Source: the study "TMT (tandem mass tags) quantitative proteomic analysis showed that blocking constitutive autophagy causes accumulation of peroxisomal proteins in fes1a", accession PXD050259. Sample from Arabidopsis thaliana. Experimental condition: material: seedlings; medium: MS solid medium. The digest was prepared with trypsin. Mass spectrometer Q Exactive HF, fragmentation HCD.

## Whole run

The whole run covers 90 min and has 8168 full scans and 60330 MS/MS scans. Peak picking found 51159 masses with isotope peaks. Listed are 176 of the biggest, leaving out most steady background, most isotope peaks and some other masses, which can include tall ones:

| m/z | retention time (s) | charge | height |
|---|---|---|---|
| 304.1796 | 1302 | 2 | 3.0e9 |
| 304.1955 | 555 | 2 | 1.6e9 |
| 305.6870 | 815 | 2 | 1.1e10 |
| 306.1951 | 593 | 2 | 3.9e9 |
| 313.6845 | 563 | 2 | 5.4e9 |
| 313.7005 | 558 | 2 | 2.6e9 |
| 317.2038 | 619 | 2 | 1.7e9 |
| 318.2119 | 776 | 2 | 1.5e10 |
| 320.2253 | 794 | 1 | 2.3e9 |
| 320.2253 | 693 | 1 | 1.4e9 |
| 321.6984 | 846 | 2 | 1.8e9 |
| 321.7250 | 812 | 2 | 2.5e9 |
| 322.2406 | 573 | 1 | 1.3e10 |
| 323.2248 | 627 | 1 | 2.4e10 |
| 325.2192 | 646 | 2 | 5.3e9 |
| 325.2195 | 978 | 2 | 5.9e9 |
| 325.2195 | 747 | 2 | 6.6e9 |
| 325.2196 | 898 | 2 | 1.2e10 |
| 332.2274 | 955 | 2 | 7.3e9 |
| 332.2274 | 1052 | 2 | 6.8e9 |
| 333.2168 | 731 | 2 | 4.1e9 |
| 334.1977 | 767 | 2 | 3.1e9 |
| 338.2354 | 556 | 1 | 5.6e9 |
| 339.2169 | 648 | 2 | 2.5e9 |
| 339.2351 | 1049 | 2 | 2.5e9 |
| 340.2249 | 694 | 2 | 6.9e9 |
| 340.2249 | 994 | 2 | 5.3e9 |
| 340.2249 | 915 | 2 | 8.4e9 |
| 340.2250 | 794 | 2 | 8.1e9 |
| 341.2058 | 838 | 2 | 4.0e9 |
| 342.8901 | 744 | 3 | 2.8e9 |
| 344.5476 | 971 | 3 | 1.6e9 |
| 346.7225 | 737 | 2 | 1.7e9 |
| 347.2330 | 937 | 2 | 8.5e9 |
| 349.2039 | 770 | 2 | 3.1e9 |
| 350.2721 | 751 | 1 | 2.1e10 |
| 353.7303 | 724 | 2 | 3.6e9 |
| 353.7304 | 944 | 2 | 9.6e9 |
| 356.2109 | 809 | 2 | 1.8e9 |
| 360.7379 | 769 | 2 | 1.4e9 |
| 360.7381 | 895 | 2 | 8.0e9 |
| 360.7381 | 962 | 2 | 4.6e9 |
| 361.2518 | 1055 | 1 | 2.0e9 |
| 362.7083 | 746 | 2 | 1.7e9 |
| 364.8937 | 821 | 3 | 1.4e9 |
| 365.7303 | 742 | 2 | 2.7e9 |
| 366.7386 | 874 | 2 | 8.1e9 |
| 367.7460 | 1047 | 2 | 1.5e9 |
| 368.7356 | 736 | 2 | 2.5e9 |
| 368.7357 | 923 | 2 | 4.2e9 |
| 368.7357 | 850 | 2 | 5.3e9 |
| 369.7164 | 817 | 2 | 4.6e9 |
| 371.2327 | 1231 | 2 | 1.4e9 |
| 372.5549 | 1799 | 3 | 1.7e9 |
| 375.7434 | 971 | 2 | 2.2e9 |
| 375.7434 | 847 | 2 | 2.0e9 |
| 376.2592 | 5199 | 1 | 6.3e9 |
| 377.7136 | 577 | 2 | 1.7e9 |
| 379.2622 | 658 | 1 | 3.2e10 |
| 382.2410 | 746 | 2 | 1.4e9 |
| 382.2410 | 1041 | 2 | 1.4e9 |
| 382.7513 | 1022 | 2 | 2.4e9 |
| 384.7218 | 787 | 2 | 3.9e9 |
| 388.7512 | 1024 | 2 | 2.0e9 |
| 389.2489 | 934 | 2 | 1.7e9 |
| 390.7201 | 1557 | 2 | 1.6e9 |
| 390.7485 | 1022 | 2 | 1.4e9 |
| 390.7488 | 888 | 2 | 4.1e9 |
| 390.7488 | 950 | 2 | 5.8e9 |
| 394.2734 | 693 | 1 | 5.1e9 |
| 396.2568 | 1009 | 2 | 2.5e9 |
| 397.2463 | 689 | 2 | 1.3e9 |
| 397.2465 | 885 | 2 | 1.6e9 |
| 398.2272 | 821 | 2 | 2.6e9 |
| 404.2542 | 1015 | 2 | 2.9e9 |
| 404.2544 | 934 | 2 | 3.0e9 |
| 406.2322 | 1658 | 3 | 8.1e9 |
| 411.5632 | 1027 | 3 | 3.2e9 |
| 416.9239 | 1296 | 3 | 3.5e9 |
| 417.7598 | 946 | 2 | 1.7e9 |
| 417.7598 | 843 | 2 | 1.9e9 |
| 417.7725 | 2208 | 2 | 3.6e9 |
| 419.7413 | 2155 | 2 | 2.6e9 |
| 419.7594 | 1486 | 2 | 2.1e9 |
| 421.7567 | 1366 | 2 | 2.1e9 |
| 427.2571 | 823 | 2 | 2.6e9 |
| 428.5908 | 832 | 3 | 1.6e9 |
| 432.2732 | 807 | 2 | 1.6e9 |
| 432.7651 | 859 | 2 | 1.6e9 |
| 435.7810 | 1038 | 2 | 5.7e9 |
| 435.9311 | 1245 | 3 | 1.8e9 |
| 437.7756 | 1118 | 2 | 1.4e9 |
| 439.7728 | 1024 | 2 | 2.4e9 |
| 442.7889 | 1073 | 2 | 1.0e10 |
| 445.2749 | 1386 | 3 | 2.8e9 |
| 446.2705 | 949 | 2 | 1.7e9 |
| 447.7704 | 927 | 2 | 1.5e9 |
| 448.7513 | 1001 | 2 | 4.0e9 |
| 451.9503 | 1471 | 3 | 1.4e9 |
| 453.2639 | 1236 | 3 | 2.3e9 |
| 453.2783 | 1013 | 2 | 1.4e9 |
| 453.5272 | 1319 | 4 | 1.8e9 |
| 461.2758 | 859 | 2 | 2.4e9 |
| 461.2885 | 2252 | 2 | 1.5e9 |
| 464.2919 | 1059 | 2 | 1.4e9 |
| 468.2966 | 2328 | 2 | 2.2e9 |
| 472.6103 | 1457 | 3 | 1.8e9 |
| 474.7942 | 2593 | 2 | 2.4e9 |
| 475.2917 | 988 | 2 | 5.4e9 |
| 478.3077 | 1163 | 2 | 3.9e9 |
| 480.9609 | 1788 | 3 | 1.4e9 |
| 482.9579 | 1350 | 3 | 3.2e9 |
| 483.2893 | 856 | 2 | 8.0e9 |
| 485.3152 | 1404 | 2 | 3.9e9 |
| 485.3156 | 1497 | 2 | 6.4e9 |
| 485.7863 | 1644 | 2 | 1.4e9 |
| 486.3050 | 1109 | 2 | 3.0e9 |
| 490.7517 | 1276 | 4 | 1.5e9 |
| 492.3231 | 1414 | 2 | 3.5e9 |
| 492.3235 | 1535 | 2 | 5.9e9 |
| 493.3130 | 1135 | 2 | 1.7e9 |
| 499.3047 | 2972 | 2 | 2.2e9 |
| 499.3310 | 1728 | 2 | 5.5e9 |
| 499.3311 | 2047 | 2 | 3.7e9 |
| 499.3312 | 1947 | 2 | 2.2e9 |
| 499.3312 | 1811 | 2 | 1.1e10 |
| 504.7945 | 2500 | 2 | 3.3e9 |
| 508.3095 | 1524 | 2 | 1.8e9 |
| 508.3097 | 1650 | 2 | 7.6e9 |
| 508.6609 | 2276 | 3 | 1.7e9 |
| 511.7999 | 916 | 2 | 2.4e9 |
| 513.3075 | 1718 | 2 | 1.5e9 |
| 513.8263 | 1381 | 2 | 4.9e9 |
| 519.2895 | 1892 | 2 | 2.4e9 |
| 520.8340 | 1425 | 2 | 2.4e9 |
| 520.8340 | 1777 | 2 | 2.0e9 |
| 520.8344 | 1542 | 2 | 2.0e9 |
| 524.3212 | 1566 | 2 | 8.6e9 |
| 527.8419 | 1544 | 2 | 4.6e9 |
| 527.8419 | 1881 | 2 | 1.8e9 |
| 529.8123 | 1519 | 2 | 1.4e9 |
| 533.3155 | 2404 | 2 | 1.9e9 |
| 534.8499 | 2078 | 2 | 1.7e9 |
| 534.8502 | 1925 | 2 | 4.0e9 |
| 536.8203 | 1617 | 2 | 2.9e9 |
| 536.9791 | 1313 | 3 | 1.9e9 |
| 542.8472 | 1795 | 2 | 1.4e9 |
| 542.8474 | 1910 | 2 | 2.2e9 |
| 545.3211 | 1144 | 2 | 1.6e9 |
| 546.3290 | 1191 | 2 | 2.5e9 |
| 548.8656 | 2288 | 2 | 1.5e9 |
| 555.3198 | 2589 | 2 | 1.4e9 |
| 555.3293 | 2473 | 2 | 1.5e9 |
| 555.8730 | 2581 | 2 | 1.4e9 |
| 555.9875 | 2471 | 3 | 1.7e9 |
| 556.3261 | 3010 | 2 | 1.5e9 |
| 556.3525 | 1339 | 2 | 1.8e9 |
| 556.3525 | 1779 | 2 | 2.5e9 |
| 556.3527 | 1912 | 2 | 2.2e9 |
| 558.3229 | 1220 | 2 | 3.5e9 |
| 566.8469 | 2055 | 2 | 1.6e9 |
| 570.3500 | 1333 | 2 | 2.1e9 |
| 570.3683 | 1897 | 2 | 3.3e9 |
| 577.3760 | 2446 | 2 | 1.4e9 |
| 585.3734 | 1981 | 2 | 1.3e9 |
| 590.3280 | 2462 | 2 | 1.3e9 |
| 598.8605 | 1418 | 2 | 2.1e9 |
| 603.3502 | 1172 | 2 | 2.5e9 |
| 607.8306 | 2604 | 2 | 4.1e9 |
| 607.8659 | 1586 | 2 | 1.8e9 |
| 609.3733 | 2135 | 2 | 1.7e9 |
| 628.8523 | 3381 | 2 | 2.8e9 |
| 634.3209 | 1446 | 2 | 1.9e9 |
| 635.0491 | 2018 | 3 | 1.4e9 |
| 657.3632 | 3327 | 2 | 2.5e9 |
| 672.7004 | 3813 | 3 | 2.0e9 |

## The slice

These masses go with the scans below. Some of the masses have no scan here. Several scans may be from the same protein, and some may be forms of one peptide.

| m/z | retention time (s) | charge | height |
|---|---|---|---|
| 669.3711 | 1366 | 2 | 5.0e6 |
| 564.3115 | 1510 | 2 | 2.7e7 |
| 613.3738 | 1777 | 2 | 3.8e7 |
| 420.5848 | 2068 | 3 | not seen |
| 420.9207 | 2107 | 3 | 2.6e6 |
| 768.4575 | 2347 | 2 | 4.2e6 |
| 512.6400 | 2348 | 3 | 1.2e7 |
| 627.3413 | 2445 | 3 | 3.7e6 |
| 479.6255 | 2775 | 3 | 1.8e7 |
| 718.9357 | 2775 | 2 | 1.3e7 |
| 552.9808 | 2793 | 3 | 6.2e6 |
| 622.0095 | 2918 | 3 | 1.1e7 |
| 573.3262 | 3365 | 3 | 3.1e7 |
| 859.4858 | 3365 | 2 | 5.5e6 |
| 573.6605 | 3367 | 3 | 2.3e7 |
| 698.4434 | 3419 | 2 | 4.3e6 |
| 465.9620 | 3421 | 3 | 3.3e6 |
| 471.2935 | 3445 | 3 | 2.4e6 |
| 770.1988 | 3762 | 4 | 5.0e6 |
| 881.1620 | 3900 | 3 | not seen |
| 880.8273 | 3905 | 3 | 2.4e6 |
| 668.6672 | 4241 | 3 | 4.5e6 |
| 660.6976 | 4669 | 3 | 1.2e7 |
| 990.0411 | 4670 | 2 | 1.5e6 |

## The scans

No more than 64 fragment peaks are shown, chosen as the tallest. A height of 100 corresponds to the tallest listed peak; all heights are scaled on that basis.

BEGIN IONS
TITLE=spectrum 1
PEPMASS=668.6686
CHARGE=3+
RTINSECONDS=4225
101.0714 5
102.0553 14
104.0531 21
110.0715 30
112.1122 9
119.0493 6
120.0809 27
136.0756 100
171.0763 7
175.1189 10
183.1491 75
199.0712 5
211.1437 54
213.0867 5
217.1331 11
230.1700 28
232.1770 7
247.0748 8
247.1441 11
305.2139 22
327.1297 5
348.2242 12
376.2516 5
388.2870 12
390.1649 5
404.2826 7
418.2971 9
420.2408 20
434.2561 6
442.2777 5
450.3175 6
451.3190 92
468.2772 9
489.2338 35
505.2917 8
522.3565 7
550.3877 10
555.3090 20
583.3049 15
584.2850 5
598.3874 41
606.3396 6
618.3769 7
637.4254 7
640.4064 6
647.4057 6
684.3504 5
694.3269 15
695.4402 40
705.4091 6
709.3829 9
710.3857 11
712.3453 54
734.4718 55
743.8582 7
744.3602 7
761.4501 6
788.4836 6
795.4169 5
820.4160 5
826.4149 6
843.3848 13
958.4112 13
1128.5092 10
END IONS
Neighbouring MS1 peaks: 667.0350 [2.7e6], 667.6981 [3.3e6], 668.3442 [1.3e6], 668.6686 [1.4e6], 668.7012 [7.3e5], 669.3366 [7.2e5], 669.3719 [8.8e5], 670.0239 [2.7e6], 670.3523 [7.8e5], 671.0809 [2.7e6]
Sequence: [+304.2071]-DYEMDTSYPFK[+304.2071], 99%
From: Protein REDUCED CHLOROPLAST COVERAGE 2 (REC2, F4JKH6)
Annotated peaks: 102.06 E immonium, 104.05 M immonium, 120.08 F immonium, 136.08 Y immonium, 247.07 internal MD, 305.21 tag ion, 348.22 y3++, 420.24 b1, 451.32 y1, 555.31 a2, 583.30 b2, 598.39 y2, 684.35 a3, 695.44 y3, 712.35 b3, 843.38 b4, 958.41 b5

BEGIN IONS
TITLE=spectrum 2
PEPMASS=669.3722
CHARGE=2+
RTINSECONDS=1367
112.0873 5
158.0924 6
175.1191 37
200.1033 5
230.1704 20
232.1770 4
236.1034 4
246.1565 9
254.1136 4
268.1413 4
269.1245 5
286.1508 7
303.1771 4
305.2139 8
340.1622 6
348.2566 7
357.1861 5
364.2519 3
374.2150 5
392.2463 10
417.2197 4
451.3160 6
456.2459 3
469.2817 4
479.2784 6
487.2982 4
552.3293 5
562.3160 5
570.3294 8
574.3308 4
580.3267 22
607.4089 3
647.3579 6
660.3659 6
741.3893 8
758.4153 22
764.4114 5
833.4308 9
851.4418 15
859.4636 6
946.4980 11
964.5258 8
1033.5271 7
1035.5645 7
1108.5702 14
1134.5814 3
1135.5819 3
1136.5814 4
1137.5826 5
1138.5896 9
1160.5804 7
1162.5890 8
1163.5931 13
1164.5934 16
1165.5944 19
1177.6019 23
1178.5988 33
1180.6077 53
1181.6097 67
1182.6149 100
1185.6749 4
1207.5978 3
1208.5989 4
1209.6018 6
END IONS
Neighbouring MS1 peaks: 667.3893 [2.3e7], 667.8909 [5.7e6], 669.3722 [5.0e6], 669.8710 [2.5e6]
Sequence: [+304.2071]-SSTPSSLAQR, 99%
From: Protein REDUCED CHLOROPLAST COVERAGE 2 (REC2, F4JKH6)
Annotated peaks: 112.09 R-NH3 immonium, 158.09 y1-NH3, 175.12 y1, 286.15 y2-NH3, 303.18 y2, 305.21 tag ion, 357.19 y3-NH3, 364.25 a1, 374.22 y3, 392.25 b1, 456.25 internal PSSLA, 479.28 b2, 487.30 y4, 552.33 a3, 562.32 b3-H2O, 574.33 y5, 580.33 b3, 660.37 prec-H2O++, 741.39 y7-NH3, 758.42 y7, 764.41 b5, 833.43 b6-H2O, 851.44 b6, 859.46 y8, 946.50 y9, 964.53 b7, 1035.56 b8

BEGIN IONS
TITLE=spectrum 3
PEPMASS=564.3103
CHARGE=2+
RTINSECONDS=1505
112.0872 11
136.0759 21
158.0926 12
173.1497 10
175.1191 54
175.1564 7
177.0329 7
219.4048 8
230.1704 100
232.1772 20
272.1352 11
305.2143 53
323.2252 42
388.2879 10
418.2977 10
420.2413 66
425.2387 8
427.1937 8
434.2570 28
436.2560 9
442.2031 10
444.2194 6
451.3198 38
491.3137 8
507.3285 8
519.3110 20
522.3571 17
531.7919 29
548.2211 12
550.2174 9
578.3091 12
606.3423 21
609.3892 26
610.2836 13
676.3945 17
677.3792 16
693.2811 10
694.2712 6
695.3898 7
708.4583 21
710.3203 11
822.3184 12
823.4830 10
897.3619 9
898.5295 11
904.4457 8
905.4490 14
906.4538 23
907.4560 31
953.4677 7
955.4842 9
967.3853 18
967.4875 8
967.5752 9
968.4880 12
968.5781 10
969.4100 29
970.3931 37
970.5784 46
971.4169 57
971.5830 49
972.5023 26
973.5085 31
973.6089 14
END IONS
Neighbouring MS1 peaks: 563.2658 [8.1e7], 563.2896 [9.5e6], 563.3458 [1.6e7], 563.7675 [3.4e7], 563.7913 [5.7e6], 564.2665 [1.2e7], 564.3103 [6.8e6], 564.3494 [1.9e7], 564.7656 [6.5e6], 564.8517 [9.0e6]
Sequence: [+304.2071]-LSGGGYNR, 90%
From: Protein REDUCED CHLOROPLAST COVERAGE 2 (REC2, F4JKH6)
Annotated peaks: 112.09 R-NH3 immonium, 136.08 Y immonium, 158.09 y1-NH3, 175.12 y1, 272.14 y2-NH3, 305.21 tag ion, 418.30 b1, 676.39 b5, 710.32 y7

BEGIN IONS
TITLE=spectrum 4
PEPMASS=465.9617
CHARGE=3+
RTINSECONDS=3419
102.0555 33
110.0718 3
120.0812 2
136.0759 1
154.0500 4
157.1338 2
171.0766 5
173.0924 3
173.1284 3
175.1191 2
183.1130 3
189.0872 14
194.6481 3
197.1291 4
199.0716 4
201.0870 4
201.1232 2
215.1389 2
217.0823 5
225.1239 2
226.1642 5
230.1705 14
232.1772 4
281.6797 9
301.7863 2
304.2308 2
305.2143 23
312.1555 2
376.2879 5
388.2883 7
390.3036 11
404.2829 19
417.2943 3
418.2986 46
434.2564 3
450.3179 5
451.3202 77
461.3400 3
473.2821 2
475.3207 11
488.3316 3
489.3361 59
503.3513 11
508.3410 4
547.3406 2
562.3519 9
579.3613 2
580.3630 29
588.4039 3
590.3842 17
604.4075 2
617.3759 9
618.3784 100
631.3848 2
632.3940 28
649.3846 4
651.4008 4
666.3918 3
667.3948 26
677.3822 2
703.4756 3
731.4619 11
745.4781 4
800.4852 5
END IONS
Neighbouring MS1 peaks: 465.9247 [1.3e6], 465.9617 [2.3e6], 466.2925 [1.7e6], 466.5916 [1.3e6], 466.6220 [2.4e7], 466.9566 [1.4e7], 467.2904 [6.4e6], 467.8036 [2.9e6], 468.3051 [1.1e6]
Sequence: [+304.2071]-VVELAEK[+304.2071], 95%
From: Protein REDUCED CHLOROPLAST COVERAGE 2 (REC2, F4JKH6)
Annotated peaks: 102.06 E immonium, 226.16 y1++, 281.68 y2-H2O++, 305.21 tag ion, 376.29 a1, 404.28 b1, 451.32 y1, 503.35 b2, 562.35 y2-H2O, 580.36 y2, 632.39 b3, 651.40 y3, 745.48 b4

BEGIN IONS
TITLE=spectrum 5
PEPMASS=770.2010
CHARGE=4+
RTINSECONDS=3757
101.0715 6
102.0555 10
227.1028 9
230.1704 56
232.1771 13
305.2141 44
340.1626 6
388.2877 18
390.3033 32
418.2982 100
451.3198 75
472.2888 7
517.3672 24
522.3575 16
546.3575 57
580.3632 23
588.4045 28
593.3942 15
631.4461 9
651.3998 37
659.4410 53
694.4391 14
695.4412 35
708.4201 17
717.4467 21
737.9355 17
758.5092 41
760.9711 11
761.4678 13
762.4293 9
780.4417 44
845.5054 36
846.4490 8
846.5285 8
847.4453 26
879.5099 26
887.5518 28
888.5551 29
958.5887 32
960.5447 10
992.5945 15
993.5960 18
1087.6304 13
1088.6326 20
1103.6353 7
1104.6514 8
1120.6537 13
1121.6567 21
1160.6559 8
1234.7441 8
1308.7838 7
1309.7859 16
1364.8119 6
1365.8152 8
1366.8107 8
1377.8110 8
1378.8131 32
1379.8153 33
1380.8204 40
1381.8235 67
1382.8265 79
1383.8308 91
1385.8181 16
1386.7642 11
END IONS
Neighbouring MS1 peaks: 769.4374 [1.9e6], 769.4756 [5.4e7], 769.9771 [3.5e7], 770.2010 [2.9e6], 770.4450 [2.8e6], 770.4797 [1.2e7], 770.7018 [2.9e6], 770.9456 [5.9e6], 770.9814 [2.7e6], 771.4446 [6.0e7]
Sequence: [+304.2071]-IVAEQLPEETK[+304.2071]APQNLDAAK[+304.2071], 99%
From: Protein REDUCED CHLOROPLAST COVERAGE 2 (REC2, F4JKH6)
Annotated peaks: 101.07 Q immonium, 102.06 E immonium, 305.21 tag ion, 340.16 internal PQN, 390.30 a1, 418.30 b1, 451.32 y1, 517.37 b2, 522.36 y2, 588.40 b3, 593.39 y3, 708.42 y4, 717.45 b4, 845.51 b5, 958.59 b6, 1160.66 y8
Apparently also in the isolation window: [+304.2071]-LQLVEAEK[+304.2071], 2+, precursor 769.48. Ions: 546.36 b2, 580.36 y2, 651.40 y3, 659.44 b3, 758.51 b4, 780.44 y4, 879.51 y5, 887.55 b5, 992.59 y6, 1087.63 b7, 1120.65 y7

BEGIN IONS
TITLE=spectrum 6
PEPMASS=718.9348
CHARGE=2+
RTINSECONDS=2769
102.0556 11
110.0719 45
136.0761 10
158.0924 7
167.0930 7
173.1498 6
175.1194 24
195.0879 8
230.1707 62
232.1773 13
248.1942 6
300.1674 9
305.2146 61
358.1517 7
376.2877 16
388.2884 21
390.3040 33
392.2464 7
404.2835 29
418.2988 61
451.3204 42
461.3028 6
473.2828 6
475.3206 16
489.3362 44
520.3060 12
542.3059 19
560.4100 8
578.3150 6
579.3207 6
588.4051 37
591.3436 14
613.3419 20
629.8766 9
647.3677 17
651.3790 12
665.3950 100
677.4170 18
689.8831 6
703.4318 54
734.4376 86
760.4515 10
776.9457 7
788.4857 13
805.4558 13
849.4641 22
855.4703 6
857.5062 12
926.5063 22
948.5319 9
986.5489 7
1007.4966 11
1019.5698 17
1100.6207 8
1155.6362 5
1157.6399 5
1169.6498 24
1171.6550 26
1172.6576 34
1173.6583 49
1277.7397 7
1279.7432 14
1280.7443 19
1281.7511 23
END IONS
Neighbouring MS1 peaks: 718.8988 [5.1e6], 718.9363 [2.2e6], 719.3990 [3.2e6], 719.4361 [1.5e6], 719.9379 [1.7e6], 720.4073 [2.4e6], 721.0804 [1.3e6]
Sequence: [+304.2071]-IAVDGPEK[+304.2071], 99%
From: Protein REDUCED CHLOROPLAST COVERAGE 2 (REC2, F4JKH6)
Annotated peaks: 102.06 E immonium, 305.21 tag ion, 390.30 a1, 418.30 b1, 451.32 y1, 489.34 b2, 560.41 a3, 588.41 b3, 677.42 y3, 703.43 b4, 734.44 y4, 760.45 b5, 849.46 y5, 857.51 b6, 948.53 y6, 986.55 b7, 1019.57 y7

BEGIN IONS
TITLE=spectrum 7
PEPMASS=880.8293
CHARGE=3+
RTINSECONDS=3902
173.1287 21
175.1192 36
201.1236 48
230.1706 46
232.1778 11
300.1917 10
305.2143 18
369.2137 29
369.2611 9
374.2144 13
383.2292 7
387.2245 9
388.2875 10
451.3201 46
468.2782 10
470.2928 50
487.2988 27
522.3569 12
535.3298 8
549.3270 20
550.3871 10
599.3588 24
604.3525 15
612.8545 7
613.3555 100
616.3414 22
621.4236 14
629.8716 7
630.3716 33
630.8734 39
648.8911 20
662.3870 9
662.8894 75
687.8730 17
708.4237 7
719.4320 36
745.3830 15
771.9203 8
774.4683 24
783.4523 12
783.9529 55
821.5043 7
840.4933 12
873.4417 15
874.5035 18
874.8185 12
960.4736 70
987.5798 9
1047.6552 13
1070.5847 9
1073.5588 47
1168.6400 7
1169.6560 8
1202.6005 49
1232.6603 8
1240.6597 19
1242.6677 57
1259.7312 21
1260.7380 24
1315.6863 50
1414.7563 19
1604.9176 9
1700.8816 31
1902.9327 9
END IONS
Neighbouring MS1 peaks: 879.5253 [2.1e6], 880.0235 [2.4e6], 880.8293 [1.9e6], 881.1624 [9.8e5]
Sequence: [+304.2071]-K[+304.2071]SDGTQVLEISQEELAQR via the M+1 peak, 90%
From: Protein REDUCED CHLOROPLAST COVERAGE 2 (REC2, F4JKH6)
Annotated peaks: 173.13 internal IS-CO, 175.12 y1, 201.12 internal IS, 305.21 tag ion, 369.26 b1++, 374.21 y3, 470.29 b3++, 487.30 y4, 549.33 b5++, 604.35 b6-H2O++, 613.36 b6++, 616.34 y5, 662.89 b7++, 719.43 b8++, 745.38 y6, 783.95 b9++, 840.49 b10++, 873.44 y7, 874.82 prec-NH3+++, 960.47 y8, 1073.56 y9, 1202.60 y10, 1315.69 y11, 1414.76 y12, 1700.88 y15, 1902.93 y17

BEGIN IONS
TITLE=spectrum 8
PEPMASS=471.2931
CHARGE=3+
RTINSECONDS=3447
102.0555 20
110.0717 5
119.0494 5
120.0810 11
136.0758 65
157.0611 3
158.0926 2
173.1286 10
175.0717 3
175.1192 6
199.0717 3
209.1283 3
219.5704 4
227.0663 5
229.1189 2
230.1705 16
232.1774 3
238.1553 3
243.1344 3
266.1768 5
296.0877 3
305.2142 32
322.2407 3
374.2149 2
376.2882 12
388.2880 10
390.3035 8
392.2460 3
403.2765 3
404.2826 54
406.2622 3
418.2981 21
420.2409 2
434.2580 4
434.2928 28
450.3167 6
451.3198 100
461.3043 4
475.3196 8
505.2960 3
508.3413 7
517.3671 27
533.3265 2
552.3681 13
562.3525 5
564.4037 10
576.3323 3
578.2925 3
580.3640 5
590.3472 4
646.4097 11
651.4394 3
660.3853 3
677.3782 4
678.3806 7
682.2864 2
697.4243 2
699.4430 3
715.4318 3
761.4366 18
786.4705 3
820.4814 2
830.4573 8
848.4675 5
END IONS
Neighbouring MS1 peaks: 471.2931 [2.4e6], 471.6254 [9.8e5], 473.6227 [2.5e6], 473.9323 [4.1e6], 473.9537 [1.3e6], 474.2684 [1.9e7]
Sequence: [+304.2071]-VIEDSLK[+304.2071], 65% or [+304.2071]-VLEDSIK[+304.2071], 20%
From: Protein REDUCED CHLOROPLAST COVERAGE 2 (REC2, F4JKH6)
Annotated peaks (top candidate): 102.06 E immonium, 243.13 internal IE, 305.21 tag ion, 376.29 a1, 404.28 b1, 434.29 y1-NH3, 451.32 y1, 517.37 b2, 564.40 y2, 646.41 b3, 651.44 y3, 761.44 b4, 830.46 b5-H2O, 848.47 b5

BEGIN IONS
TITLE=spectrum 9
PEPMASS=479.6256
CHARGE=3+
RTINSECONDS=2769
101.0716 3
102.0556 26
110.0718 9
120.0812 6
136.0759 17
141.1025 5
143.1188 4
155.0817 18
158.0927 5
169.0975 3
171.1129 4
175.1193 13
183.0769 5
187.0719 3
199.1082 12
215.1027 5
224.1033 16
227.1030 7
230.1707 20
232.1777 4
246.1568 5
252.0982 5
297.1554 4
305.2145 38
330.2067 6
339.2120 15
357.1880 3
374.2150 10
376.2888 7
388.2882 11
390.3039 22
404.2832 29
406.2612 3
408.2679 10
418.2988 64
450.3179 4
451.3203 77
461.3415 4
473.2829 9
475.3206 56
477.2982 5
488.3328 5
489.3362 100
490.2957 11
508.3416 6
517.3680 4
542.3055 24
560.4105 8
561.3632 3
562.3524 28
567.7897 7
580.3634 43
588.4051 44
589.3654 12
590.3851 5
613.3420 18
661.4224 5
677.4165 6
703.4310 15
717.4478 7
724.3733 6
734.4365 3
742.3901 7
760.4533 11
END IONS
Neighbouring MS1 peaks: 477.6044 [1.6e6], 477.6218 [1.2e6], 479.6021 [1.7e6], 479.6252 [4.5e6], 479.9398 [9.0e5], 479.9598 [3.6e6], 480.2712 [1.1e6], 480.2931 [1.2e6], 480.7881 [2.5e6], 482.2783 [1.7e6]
The same neutral mass as scan 6, at another charge and at about the same time. The peaks in common include that scan's b1, b2, b3, b4, b5, y1, y3 and y4.
Sequence: [+304.2071]-IAVDGPEK[+304.2071], 99%
From: Protein REDUCED CHLOROPLAST COVERAGE 2 (REC2, F4JKH6)
Annotated peaks: 102.06 E immonium, 143.12 internal AV-CO, 155.08 internal GP, 171.11 internal AV, 199.11 internal PE-CO, 215.10 internal VD, 227.10 internal PE, 305.21 tag ion, 330.21 y3-H2O++, 339.21 y3++, 390.30 a1, 418.30 b1, 451.32 y1, 461.34 a2, 489.34 b2, 560.41 a3, 562.35 y2-H2O, 580.36 y2, 588.41 b3, 677.42 y3, 703.43 b4, 734.44 y4, 760.45 b5

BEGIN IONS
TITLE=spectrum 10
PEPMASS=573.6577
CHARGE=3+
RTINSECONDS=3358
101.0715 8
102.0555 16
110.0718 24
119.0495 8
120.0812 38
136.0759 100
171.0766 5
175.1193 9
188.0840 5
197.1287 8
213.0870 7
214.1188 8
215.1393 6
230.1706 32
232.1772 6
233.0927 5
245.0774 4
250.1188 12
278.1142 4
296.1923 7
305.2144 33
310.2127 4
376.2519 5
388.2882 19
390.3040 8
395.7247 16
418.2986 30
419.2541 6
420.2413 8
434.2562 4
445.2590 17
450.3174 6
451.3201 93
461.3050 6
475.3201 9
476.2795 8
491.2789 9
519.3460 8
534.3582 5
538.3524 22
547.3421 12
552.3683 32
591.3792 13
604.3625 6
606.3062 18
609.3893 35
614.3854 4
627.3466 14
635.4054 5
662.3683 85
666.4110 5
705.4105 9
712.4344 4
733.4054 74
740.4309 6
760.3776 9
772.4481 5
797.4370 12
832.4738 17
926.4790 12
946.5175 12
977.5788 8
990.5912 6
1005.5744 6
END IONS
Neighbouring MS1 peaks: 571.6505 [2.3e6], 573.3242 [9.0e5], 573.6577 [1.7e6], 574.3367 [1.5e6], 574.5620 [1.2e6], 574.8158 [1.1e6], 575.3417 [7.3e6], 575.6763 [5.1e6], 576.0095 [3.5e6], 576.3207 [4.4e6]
Sequence: [+304.2071]-LEDAVNYGTK[+304.2071] via the M+1 peak, 99%
From: Protein REDUCED CHLOROPLAST COVERAGE 2 (REC2, F4JKH6)
Annotated peaks: 102.06 E immonium, 136.08 Y immonium, 214.12 internal VN, 245.08 internal ED, 250.12 internal NY-CO, 278.11 internal NY, 296.19 y3-H2O++, 305.21 tag ion, 390.30 a1, 418.30 b1, 451.32 y1, 519.35 a2, 534.36 y2-H2O, 547.34 b2, 552.37 y2, 591.38 y3-H2O, 609.39 y3, 662.37 b3, 705.41 a4, 733.41 b4, 772.45 y4, 832.47 b5, 946.52 b6

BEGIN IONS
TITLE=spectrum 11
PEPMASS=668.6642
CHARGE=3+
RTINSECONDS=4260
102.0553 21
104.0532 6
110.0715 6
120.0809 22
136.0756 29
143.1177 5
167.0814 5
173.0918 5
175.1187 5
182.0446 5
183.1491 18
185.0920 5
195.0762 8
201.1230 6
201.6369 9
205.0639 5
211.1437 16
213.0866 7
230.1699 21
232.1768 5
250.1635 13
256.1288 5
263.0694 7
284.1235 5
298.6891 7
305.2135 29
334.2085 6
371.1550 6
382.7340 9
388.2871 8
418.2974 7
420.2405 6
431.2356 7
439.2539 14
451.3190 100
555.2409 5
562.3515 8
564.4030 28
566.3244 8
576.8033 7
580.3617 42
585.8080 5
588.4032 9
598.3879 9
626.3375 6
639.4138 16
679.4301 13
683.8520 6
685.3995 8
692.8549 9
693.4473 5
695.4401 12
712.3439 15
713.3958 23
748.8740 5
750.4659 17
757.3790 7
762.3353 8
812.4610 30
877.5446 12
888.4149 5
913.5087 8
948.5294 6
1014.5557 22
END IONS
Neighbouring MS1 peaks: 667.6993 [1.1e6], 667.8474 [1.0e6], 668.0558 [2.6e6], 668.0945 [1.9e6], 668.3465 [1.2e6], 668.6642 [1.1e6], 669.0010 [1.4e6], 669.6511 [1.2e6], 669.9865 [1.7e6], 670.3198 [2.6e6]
The same precursor as scan 1. Recurring here: that scan's b1, b3, y1, y2 and y3.
Sequence: [+304.2071]-DYEMDTSYPFK[+304.2071], 90%
From: Protein REDUCED CHLOROPLAST COVERAGE 2 (REC2, F4JKH6)
Annotated peaks: 102.06 E immonium, 104.05 M immonium, 120.08 F immonium, 136.08 Y immonium, 305.21 tag ion, 420.24 b1, 451.32 y1, 598.39 y2, 695.44 y3, 712.34 b3

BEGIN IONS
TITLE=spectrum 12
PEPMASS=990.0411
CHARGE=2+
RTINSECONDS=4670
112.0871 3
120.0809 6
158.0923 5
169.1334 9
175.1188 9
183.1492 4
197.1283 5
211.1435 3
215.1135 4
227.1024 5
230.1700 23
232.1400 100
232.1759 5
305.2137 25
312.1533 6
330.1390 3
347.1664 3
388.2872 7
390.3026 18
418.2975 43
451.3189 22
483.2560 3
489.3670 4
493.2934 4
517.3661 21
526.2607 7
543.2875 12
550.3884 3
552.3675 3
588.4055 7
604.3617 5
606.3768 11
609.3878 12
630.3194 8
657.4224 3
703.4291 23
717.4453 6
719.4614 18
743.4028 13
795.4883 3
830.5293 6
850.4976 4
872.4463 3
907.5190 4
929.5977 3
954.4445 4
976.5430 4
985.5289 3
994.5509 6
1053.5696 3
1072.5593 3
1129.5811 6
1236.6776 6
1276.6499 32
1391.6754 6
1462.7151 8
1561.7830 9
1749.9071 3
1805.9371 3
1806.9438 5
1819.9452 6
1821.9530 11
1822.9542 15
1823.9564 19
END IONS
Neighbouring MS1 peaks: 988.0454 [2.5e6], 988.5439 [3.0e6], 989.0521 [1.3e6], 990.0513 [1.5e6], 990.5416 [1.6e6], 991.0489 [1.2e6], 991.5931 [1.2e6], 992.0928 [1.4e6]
Sequence: [+304.2071]-LVADFGSLELSPVDGR, 99%
From: Protein REDUCED CHLOROPLAST COVERAGE 2 (REC2, F4JKH6) (or a close relative)
Annotated peaks: 112.09 R-NH3 immonium, 120.08 F immonium, 158.09 y1-NH3, 169.13 internal PV-CO, 175.12 y1, 197.13 internal PV, 215.11 y2-NH3, 232.14 y2, 305.21 tag ion, 312.15 internal PVD, 330.14 y3-NH3, 347.17 y3, 390.30 a1, 418.30 b1, 489.37 a2, 517.37 b2, 526.26 y5-NH3, 543.29 y5, 588.41 b3, 630.32 y6, 703.43 b4, 743.40 y7, 850.50 b5, 872.45 y8, 907.52 b6, 976.54 b7-H2O, 985.53 y9, 994.55 b7, 1072.56 y10, 1129.58 y11, 1236.68 b9, 1276.65 y12, 1391.68 y13, 1462.72 y14, 1561.78 y15

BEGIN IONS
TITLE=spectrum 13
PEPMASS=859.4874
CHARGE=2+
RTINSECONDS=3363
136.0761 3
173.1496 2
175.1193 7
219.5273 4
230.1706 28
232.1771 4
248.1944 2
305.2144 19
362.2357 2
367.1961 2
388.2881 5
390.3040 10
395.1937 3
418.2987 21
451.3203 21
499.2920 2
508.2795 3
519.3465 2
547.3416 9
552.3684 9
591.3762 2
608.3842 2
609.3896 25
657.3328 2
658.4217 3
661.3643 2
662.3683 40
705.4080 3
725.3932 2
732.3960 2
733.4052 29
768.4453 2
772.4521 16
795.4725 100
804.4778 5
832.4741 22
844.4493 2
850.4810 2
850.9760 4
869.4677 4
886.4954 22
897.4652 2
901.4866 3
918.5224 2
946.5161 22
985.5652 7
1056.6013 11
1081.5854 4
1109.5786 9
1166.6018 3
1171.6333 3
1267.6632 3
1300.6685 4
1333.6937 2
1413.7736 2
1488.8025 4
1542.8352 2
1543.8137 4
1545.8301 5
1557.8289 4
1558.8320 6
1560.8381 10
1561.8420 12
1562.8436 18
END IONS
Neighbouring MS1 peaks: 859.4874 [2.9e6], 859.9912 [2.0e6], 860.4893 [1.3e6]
Sequence: [+304.2071]-LEDAVNYGTK[+304.2071], 99%
From: Protein REDUCED CHLOROPLAST COVERAGE 2 (REC2, F4JKH6)
Annotated peaks: 136.08 Y immonium, 305.21 tag ion, 390.30 a1, 418.30 b1, 451.32 y1, 519.35 a2, 547.34 b2, 552.37 y2, 591.38 y3-H2O, 609.39 y3, 662.37 b3, 705.41 a4, 733.41 b4, 772.45 y4, 804.48 a5, 832.47 b5, 850.48 prec-H2O++, 850.98 prec-NH3++, 869.47 y5-NH3, 886.50 y5, 918.52 a6, 946.52 b6, 985.57 y6, 1056.60 y7, 1081.59 a7, 1109.58 b7, 1166.60 b8, 1171.63 y8, 1300.67 y9

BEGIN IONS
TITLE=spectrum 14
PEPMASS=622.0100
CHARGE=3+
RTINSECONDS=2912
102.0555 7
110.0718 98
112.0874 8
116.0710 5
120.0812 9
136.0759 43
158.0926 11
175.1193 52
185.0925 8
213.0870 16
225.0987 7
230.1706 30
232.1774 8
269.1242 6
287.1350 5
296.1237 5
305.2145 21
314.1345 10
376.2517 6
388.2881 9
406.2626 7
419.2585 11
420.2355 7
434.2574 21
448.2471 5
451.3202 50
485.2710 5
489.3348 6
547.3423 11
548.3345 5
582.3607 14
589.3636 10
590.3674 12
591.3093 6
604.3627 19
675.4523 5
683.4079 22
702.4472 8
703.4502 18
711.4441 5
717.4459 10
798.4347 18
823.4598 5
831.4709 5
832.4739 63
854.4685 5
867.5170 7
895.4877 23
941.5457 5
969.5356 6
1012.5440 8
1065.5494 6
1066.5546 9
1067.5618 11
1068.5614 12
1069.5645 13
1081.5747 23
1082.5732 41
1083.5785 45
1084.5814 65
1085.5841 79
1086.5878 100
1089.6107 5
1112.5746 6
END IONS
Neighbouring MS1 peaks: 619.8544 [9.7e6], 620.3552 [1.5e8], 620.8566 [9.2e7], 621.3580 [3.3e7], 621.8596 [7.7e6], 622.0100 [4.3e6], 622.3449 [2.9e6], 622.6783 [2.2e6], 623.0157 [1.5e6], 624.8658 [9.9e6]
Sequence: [+304.2071]-ELGLDHPDTMK[+304.2071], 99%
From: Protein REDUCED CHLOROPLAST COVERAGE 2 (REC2, F4JKH6) (or a close relative)
Annotated peaks: 102.06 E immonium, 110.07 H immonium, 296.12 internal PDT-H2O, 305.21 tag ion, 314.13 internal PDT, 406.26 a1, 434.26 b1, 448.25 y5++, 451.32 y1, 485.27 b6++, 547.34 b2, 582.36 y2, 591.31 b8++, 604.36 b3, 683.41 y3, 717.45 b4, 798.43 y4, 832.47 b5, 895.49 y5, 969.54 b6

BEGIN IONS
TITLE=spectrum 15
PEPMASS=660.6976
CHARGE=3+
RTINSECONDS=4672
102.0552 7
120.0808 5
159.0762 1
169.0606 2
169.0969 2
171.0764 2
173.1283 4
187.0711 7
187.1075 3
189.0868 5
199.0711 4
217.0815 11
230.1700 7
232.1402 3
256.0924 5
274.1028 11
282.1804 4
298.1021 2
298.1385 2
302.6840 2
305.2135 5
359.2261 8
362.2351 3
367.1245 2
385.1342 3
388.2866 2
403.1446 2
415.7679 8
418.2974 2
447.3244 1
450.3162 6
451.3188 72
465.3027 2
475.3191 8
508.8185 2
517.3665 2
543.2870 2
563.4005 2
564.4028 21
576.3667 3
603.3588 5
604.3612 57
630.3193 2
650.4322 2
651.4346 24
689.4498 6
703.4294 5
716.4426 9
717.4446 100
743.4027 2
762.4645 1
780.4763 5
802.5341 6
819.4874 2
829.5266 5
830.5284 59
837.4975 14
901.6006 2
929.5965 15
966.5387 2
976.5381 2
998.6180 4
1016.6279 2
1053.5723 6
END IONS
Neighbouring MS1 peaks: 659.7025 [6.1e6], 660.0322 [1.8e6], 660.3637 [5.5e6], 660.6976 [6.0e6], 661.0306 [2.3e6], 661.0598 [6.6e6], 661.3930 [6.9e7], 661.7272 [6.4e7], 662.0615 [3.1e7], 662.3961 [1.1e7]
Sequence: [+304.2071]-LVADFGSLELSPVDGR via the M+1 peak, 70% or other, 30%
From: Protein REDUCED CHLOROPLAST COVERAGE 2 (REC2, F4JKH6) (or a close relative), if the peptide is right
Annotated peaks: 102.06 E immonium, 120.08 F immonium, 232.14 y2, 305.21 tag ion, 418.30 b1, 517.37 b2, 543.29 y5, 630.32 y6, 703.43 b4, 743.40 y7, 976.54 b7-H2O

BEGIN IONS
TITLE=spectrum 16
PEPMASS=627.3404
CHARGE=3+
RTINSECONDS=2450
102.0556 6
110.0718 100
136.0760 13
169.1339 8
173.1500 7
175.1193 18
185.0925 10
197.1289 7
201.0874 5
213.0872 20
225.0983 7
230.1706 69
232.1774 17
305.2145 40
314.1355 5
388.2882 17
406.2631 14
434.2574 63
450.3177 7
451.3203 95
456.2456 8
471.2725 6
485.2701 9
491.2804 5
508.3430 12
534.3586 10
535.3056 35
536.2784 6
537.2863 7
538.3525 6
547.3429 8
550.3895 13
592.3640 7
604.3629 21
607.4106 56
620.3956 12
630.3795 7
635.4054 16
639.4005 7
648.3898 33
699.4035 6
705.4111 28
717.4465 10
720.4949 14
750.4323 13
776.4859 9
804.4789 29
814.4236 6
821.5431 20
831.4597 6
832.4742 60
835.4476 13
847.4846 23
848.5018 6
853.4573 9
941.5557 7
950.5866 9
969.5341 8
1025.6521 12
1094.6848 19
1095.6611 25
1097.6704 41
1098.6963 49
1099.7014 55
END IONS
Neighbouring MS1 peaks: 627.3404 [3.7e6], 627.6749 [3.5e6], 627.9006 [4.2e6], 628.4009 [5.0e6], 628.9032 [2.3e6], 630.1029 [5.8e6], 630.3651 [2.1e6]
Relative to scan 14, this peptide measures about 15.99 Da heavier. Shared peaks include scan 14's b1, b2, b3, b4, b5, b6, b6++ and y1. Moved by the same mass, divided by the ion's charge: scan 14's y3 to 699.40, y4 to 814.42, y5++ to 456.25.
Sequence: [+304.2071]-ELGLDHPDTM[+15.9949]K[+304.2071], 99%
From: Protein REDUCED CHLOROPLAST COVERAGE 2 (REC2, F4JKH6) (or a close relative)
Annotated peaks: 102.06 E immonium, 110.07 H immonium, 305.21 tag ion, 314.14 internal PDT, 406.26 a1, 434.26 b1, 451.32 y1, 456.25 y5++, 485.27 b6++, 534.36 y2-CH4SO, 547.34 b2, 604.36 b3, 635.41 y3-CH4SO, 699.40 y3, 717.45 b4, 750.43 y4-CH4SO, 804.48 a5, 814.42 y4, 832.47 b5, 847.48 y5-CH4SO, 969.53 b6

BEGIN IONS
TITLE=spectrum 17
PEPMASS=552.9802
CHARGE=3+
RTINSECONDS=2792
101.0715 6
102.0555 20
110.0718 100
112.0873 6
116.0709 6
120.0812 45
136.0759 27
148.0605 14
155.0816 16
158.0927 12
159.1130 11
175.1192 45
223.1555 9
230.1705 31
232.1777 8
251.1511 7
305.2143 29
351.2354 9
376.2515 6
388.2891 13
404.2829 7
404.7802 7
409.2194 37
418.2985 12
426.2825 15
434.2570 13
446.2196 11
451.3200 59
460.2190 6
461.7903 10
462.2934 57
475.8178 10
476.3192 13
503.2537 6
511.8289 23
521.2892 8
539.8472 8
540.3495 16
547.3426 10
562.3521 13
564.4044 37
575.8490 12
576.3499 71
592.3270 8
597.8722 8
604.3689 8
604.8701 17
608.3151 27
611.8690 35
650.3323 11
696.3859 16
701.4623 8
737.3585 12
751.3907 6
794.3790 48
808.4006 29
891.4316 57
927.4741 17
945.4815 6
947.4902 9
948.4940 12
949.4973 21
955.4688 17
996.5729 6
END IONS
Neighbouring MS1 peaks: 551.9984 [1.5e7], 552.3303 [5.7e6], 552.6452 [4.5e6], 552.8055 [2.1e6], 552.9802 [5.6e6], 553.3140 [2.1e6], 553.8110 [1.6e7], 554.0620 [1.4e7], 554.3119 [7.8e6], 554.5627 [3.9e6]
Sequence: [+304.2071]-ESETGFHLK[+304.2071] via the M+1 peak, 99%
From: Protein REDUCED CHLOROPLAST COVERAGE 2 (REC2, F4JKH6)
Annotated peaks: 102.06 E immonium, 110.07 H immonium, 120.08 F immonium, 305.21 tag ion, 351.24 y3++, 434.26 b1, 451.32 y1, 521.29 b2, 564.40 y2, 650.33 b3, 701.46 y3, 808.40 b5, 927.47 a6, 955.47 b6

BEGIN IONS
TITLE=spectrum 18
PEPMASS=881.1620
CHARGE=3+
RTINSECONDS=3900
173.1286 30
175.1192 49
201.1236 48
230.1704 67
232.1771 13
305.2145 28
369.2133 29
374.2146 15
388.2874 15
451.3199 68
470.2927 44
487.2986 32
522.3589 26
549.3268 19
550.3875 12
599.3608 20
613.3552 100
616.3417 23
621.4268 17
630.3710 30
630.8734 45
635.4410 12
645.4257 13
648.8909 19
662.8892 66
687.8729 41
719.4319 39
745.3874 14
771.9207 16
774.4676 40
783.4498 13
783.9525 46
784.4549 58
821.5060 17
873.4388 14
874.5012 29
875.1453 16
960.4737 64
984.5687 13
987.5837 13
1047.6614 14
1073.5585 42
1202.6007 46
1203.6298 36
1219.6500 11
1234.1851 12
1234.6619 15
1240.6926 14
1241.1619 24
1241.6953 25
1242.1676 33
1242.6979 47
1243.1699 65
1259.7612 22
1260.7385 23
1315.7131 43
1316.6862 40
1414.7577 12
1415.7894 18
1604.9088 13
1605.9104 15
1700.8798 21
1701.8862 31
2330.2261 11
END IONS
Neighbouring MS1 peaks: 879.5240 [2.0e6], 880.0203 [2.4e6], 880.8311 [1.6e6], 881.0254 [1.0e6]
Sequence: [+304.2071]-K[+304.2071]SDGTQVLEISQEELAQR via the M+2 peak, 99%
From: Protein REDUCED CHLOROPLAST COVERAGE 2 (REC2, F4JKH6)
Annotated peaks: 175.12 y1, 305.21 tag ion, 374.21 y3, 470.29 b3++, 487.30 y4, 549.33 b5++, 613.36 b6++, 616.34 y5, 662.89 b7++, 719.43 b8++, 745.39 y6, 783.95 b9++, 784.45 b9++ isotope, 873.44 y7, 960.47 y8, 1073.56 y9, 1202.60 y10, 1414.76 y12, 1700.88 y15, 1701.89 y15 isotope

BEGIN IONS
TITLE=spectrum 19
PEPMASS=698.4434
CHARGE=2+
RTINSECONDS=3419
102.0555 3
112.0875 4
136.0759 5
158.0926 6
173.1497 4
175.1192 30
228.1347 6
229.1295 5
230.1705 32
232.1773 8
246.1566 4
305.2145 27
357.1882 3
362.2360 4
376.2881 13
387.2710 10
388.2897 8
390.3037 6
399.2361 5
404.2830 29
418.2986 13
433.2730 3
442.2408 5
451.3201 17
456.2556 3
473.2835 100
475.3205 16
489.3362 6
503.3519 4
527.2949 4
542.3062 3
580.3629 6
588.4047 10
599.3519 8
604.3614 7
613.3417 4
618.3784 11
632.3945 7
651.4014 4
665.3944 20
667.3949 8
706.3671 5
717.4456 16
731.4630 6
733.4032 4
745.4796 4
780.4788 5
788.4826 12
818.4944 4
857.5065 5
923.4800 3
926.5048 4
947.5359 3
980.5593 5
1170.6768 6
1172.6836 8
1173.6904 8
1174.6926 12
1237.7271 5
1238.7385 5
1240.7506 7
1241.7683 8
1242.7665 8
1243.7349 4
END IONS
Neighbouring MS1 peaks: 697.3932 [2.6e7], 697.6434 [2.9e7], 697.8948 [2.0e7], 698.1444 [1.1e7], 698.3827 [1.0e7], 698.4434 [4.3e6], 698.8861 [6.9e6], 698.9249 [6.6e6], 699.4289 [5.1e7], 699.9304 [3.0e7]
The same neutral mass as scan 4, in a different charge state and at about the same time. Recurring here: that scan's b1, b2, b3, b4, y1, y2 and y3.
Sequence: [+304.2071]-VVELAEK[+304.2071], 90%
From: Protein REDUCED CHLOROPLAST COVERAGE 2 (REC2, F4JKH6)
Annotated peaks: 102.06 E immonium, 305.21 tag ion, 376.29 a1, 404.28 b1, 451.32 y1, 503.35 b2, 580.36 y2, 632.39 b3, 651.40 y3, 745.48 b4
Apparently also in the isolation window: [+304.2071]-LAELSEK[+304.2071], 2+, precursor 699.43. Ions: 489.34 b2, 618.38 b3, 667.39 y3, 731.46 b4, 780.48 y4, 818.49 b5, 947.54 b6, 980.56 y6

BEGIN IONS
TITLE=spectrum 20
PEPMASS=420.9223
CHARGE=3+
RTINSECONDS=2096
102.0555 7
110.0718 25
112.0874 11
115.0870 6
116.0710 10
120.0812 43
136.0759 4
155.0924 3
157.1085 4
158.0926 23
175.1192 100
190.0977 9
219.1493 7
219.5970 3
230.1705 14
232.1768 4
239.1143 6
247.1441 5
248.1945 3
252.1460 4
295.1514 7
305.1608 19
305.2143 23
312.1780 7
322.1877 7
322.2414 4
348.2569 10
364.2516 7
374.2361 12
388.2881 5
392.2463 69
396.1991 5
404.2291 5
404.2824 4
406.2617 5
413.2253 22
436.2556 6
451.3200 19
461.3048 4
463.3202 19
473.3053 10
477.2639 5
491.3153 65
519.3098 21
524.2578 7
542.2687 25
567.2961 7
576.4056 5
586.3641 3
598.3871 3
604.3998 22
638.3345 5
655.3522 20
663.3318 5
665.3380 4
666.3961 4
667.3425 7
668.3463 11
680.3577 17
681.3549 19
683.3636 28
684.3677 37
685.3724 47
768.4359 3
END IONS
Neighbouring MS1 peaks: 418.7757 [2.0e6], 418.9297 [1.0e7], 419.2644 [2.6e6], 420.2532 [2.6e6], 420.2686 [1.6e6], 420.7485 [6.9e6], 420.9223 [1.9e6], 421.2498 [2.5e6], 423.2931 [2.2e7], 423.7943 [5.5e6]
Sequence: [+304.2071]-SVLLETHR via the M+2 peak, 99%
From: Glyoxylate/hydroxypyruvate reductase A HPR2 (HPR2, Q9CA90)
Annotated peaks: 102.06 E immonium, 110.07 H immonium, 112.09 R-NH3 immonium, 157.11 y1-H2O, 158.09 y1-NH3, 175.12 y1, 239.11 internal TH, 295.15 y2-NH3, 305.21 tag ion, 312.18 y2, 364.25 a1, 392.25 b1, 396.20 y3-NH3, 413.23 y3, 463.32 a2, 473.31 b2-H2O, 491.32 b2, 524.26 y4-H2O, 542.27 y4, 576.41 a3, 604.40 b3, 655.35 y5, 768.44 y6

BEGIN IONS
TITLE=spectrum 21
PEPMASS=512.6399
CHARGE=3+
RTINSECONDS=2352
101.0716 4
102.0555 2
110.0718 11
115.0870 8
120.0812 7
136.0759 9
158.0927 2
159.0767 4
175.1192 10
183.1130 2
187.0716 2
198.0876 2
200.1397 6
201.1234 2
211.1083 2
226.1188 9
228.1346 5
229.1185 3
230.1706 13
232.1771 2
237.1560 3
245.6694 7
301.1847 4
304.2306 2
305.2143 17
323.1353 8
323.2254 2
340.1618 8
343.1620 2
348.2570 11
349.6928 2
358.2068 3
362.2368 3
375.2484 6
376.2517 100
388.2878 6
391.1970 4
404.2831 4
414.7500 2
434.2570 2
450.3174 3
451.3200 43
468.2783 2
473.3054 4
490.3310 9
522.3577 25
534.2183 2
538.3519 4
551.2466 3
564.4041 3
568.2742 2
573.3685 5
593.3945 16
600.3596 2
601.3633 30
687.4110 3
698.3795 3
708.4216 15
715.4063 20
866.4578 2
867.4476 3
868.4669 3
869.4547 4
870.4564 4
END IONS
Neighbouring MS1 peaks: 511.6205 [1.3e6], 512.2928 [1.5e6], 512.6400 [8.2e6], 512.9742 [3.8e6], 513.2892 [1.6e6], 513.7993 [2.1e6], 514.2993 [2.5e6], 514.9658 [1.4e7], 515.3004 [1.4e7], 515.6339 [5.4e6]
Relative to scan 5, the neutral mass is about 1541.88 Da lighter. Recurring here: that scan's y1, y2, y3 and y4.
Sequence: [+304.2071]-APQNLDAAK[+304.2071], 99%
From: Protein REDUCED CHLOROPLAST COVERAGE 2 (REC2, F4JKH6)
Annotated peaks: 101.07 Q immonium, 159.08 internal DA-CO, 187.07 internal DA, 200.14 internal NL-CO, 201.12 internal LD-CO, 226.12 internal PQ, 228.13 internal NL, 229.12 internal LD, 305.21 tag ion, 340.16 internal PQN, 343.16 internal NLD, 348.26 a1, 376.25 b1, 451.32 y1, 468.28 y6++, 473.31 b2, 522.36 y2, 568.27 internal PQNLD, 573.37 a3, 593.39 y3, 601.36 b3, 687.41 a4, 698.38 b4-NH3, 708.42 y4, 715.41 b4

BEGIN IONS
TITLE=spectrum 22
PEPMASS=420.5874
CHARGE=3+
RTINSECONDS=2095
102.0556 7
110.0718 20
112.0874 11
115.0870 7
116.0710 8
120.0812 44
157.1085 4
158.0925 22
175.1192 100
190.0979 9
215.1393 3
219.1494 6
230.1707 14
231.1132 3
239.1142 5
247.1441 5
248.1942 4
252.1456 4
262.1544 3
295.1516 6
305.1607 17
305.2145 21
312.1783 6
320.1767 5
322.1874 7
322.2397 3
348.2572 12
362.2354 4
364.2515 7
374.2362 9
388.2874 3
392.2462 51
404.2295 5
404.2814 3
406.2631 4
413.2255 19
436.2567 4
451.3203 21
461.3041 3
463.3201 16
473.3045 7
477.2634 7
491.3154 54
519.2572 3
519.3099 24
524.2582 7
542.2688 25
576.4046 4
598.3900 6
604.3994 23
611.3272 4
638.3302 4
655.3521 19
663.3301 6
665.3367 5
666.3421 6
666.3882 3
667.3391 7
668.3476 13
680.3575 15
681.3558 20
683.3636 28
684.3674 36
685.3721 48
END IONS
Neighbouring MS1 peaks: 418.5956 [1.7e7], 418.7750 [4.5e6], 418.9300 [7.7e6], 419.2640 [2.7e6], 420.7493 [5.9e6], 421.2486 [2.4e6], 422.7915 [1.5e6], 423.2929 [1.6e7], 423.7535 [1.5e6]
Sequence: [+304.2071]-SVLLETHR via the M+1 peak, 99%
From: Glyoxylate/hydroxypyruvate reductase A HPR2 (HPR2, Q9CA90)
Annotated peaks: 102.06 E immonium, 110.07 H immonium, 112.09 R-NH3 immonium, 157.11 y1-H2O, 158.09 y1-NH3, 175.12 y1, 239.11 internal TH, 295.15 y2-NH3, 305.21 tag ion, 312.18 y2, 364.25 a1, 392.25 b1, 413.23 y3, 463.32 a2, 473.30 b2-H2O, 491.32 b2, 524.26 y4-H2O, 542.27 y4, 576.40 a3, 604.40 b3, 638.33 y5-NH3, 655.35 y5

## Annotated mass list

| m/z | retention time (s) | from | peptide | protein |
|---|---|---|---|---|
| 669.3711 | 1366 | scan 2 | [+304.2071]-SSTPSSLAQR | REC2 |
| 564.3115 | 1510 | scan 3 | [+304.2071]-LSGGGYNR | REC2 |
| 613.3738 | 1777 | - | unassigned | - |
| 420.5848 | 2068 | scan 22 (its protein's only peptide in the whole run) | [+304.2071]-SVLLETHR via the M+1 peak | HPR2 (rests on one peptide) |
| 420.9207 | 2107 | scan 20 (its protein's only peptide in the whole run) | [+304.2071]-SVLLETHR via the M+2 peak | HPR2 (rests on one peptide) |
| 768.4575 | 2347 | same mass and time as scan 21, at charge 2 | [+304.2071]-APQNLDAAK[+304.2071] | REC2 |
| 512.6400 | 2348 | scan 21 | [+304.2071]-APQNLDAAK[+304.2071] | REC2 |
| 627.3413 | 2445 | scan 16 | [+304.2071]-ELGLDHPDTM[+15.9949]K[+304.2071] | REC2 (or a close relative) |
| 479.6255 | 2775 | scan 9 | [+304.2071]-IAVDGPEK[+304.2071] | REC2 |
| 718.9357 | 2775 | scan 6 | [+304.2071]-IAVDGPEK[+304.2071] | REC2 |
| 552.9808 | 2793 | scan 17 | [+304.2071]-ESETGFHLK[+304.2071] via the M+1 peak | REC2 |
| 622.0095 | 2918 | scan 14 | [+304.2071]-ELGLDHPDTMK[+304.2071] | REC2 (or a close relative) |
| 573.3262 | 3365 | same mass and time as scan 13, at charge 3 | [+304.2071]-LEDAVNYGTK[+304.2071] | REC2 |
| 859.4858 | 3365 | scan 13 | [+304.2071]-LEDAVNYGTK[+304.2071] | REC2 |
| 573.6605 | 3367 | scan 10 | [+304.2071]-LEDAVNYGTK[+304.2071] via the M+1 peak | REC2 |
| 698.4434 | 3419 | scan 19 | [+304.2071]-VVELAEK[+304.2071] | REC2 |
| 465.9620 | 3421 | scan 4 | [+304.2071]-VVELAEK[+304.2071] | REC2 |
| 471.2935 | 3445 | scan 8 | [+304.2071]-VIEDSLK[+304.2071] (I or L uncertain) | REC2 |
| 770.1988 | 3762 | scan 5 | [+304.2071]-IVAEQLPEETK[+304.2071]APQNLDAAK[+304.2071] | REC2 |
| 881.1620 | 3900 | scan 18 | [+304.2071]-K[+304.2071]SDGTQVLEISQEELAQR via the M+2 peak | REC2 |
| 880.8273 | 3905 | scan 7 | [+304.2071]-K[+304.2071]SDGTQVLEISQEELAQR via the M+1 peak | REC2 |
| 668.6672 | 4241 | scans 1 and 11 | [+304.2071]-DYEMDTSYPFK[+304.2071] | REC2 |
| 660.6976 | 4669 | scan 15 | [+304.2071]-LVADFGSLELSPVDGR via the M+1 peak (uncertain) | REC2 (or a close relative), if the peptide is right |
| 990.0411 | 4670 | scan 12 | [+304.2071]-LVADFGSLELSPVDGR | REC2 (or a close relative) |

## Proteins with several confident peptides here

- Scans 1, 2, 3, 4, 5, 6, 7, 8, 9, 10, 11, 12, 13, 14, 16, 17, 18, 19 and 21: 13 peptides of Protein REDUCED CHLOROPLAST COVERAGE 2 (REC2, F4JKH6). These scans cover residues 440-457, 533-542, 561-567, 686-694, 715-730, 749-755, 861-871, 908-917, 967-977, 1386-1413 and 1632-1639 of its 1819 residues. 2 of the peptides could also come from a close relative. Scan 15 may belong here too.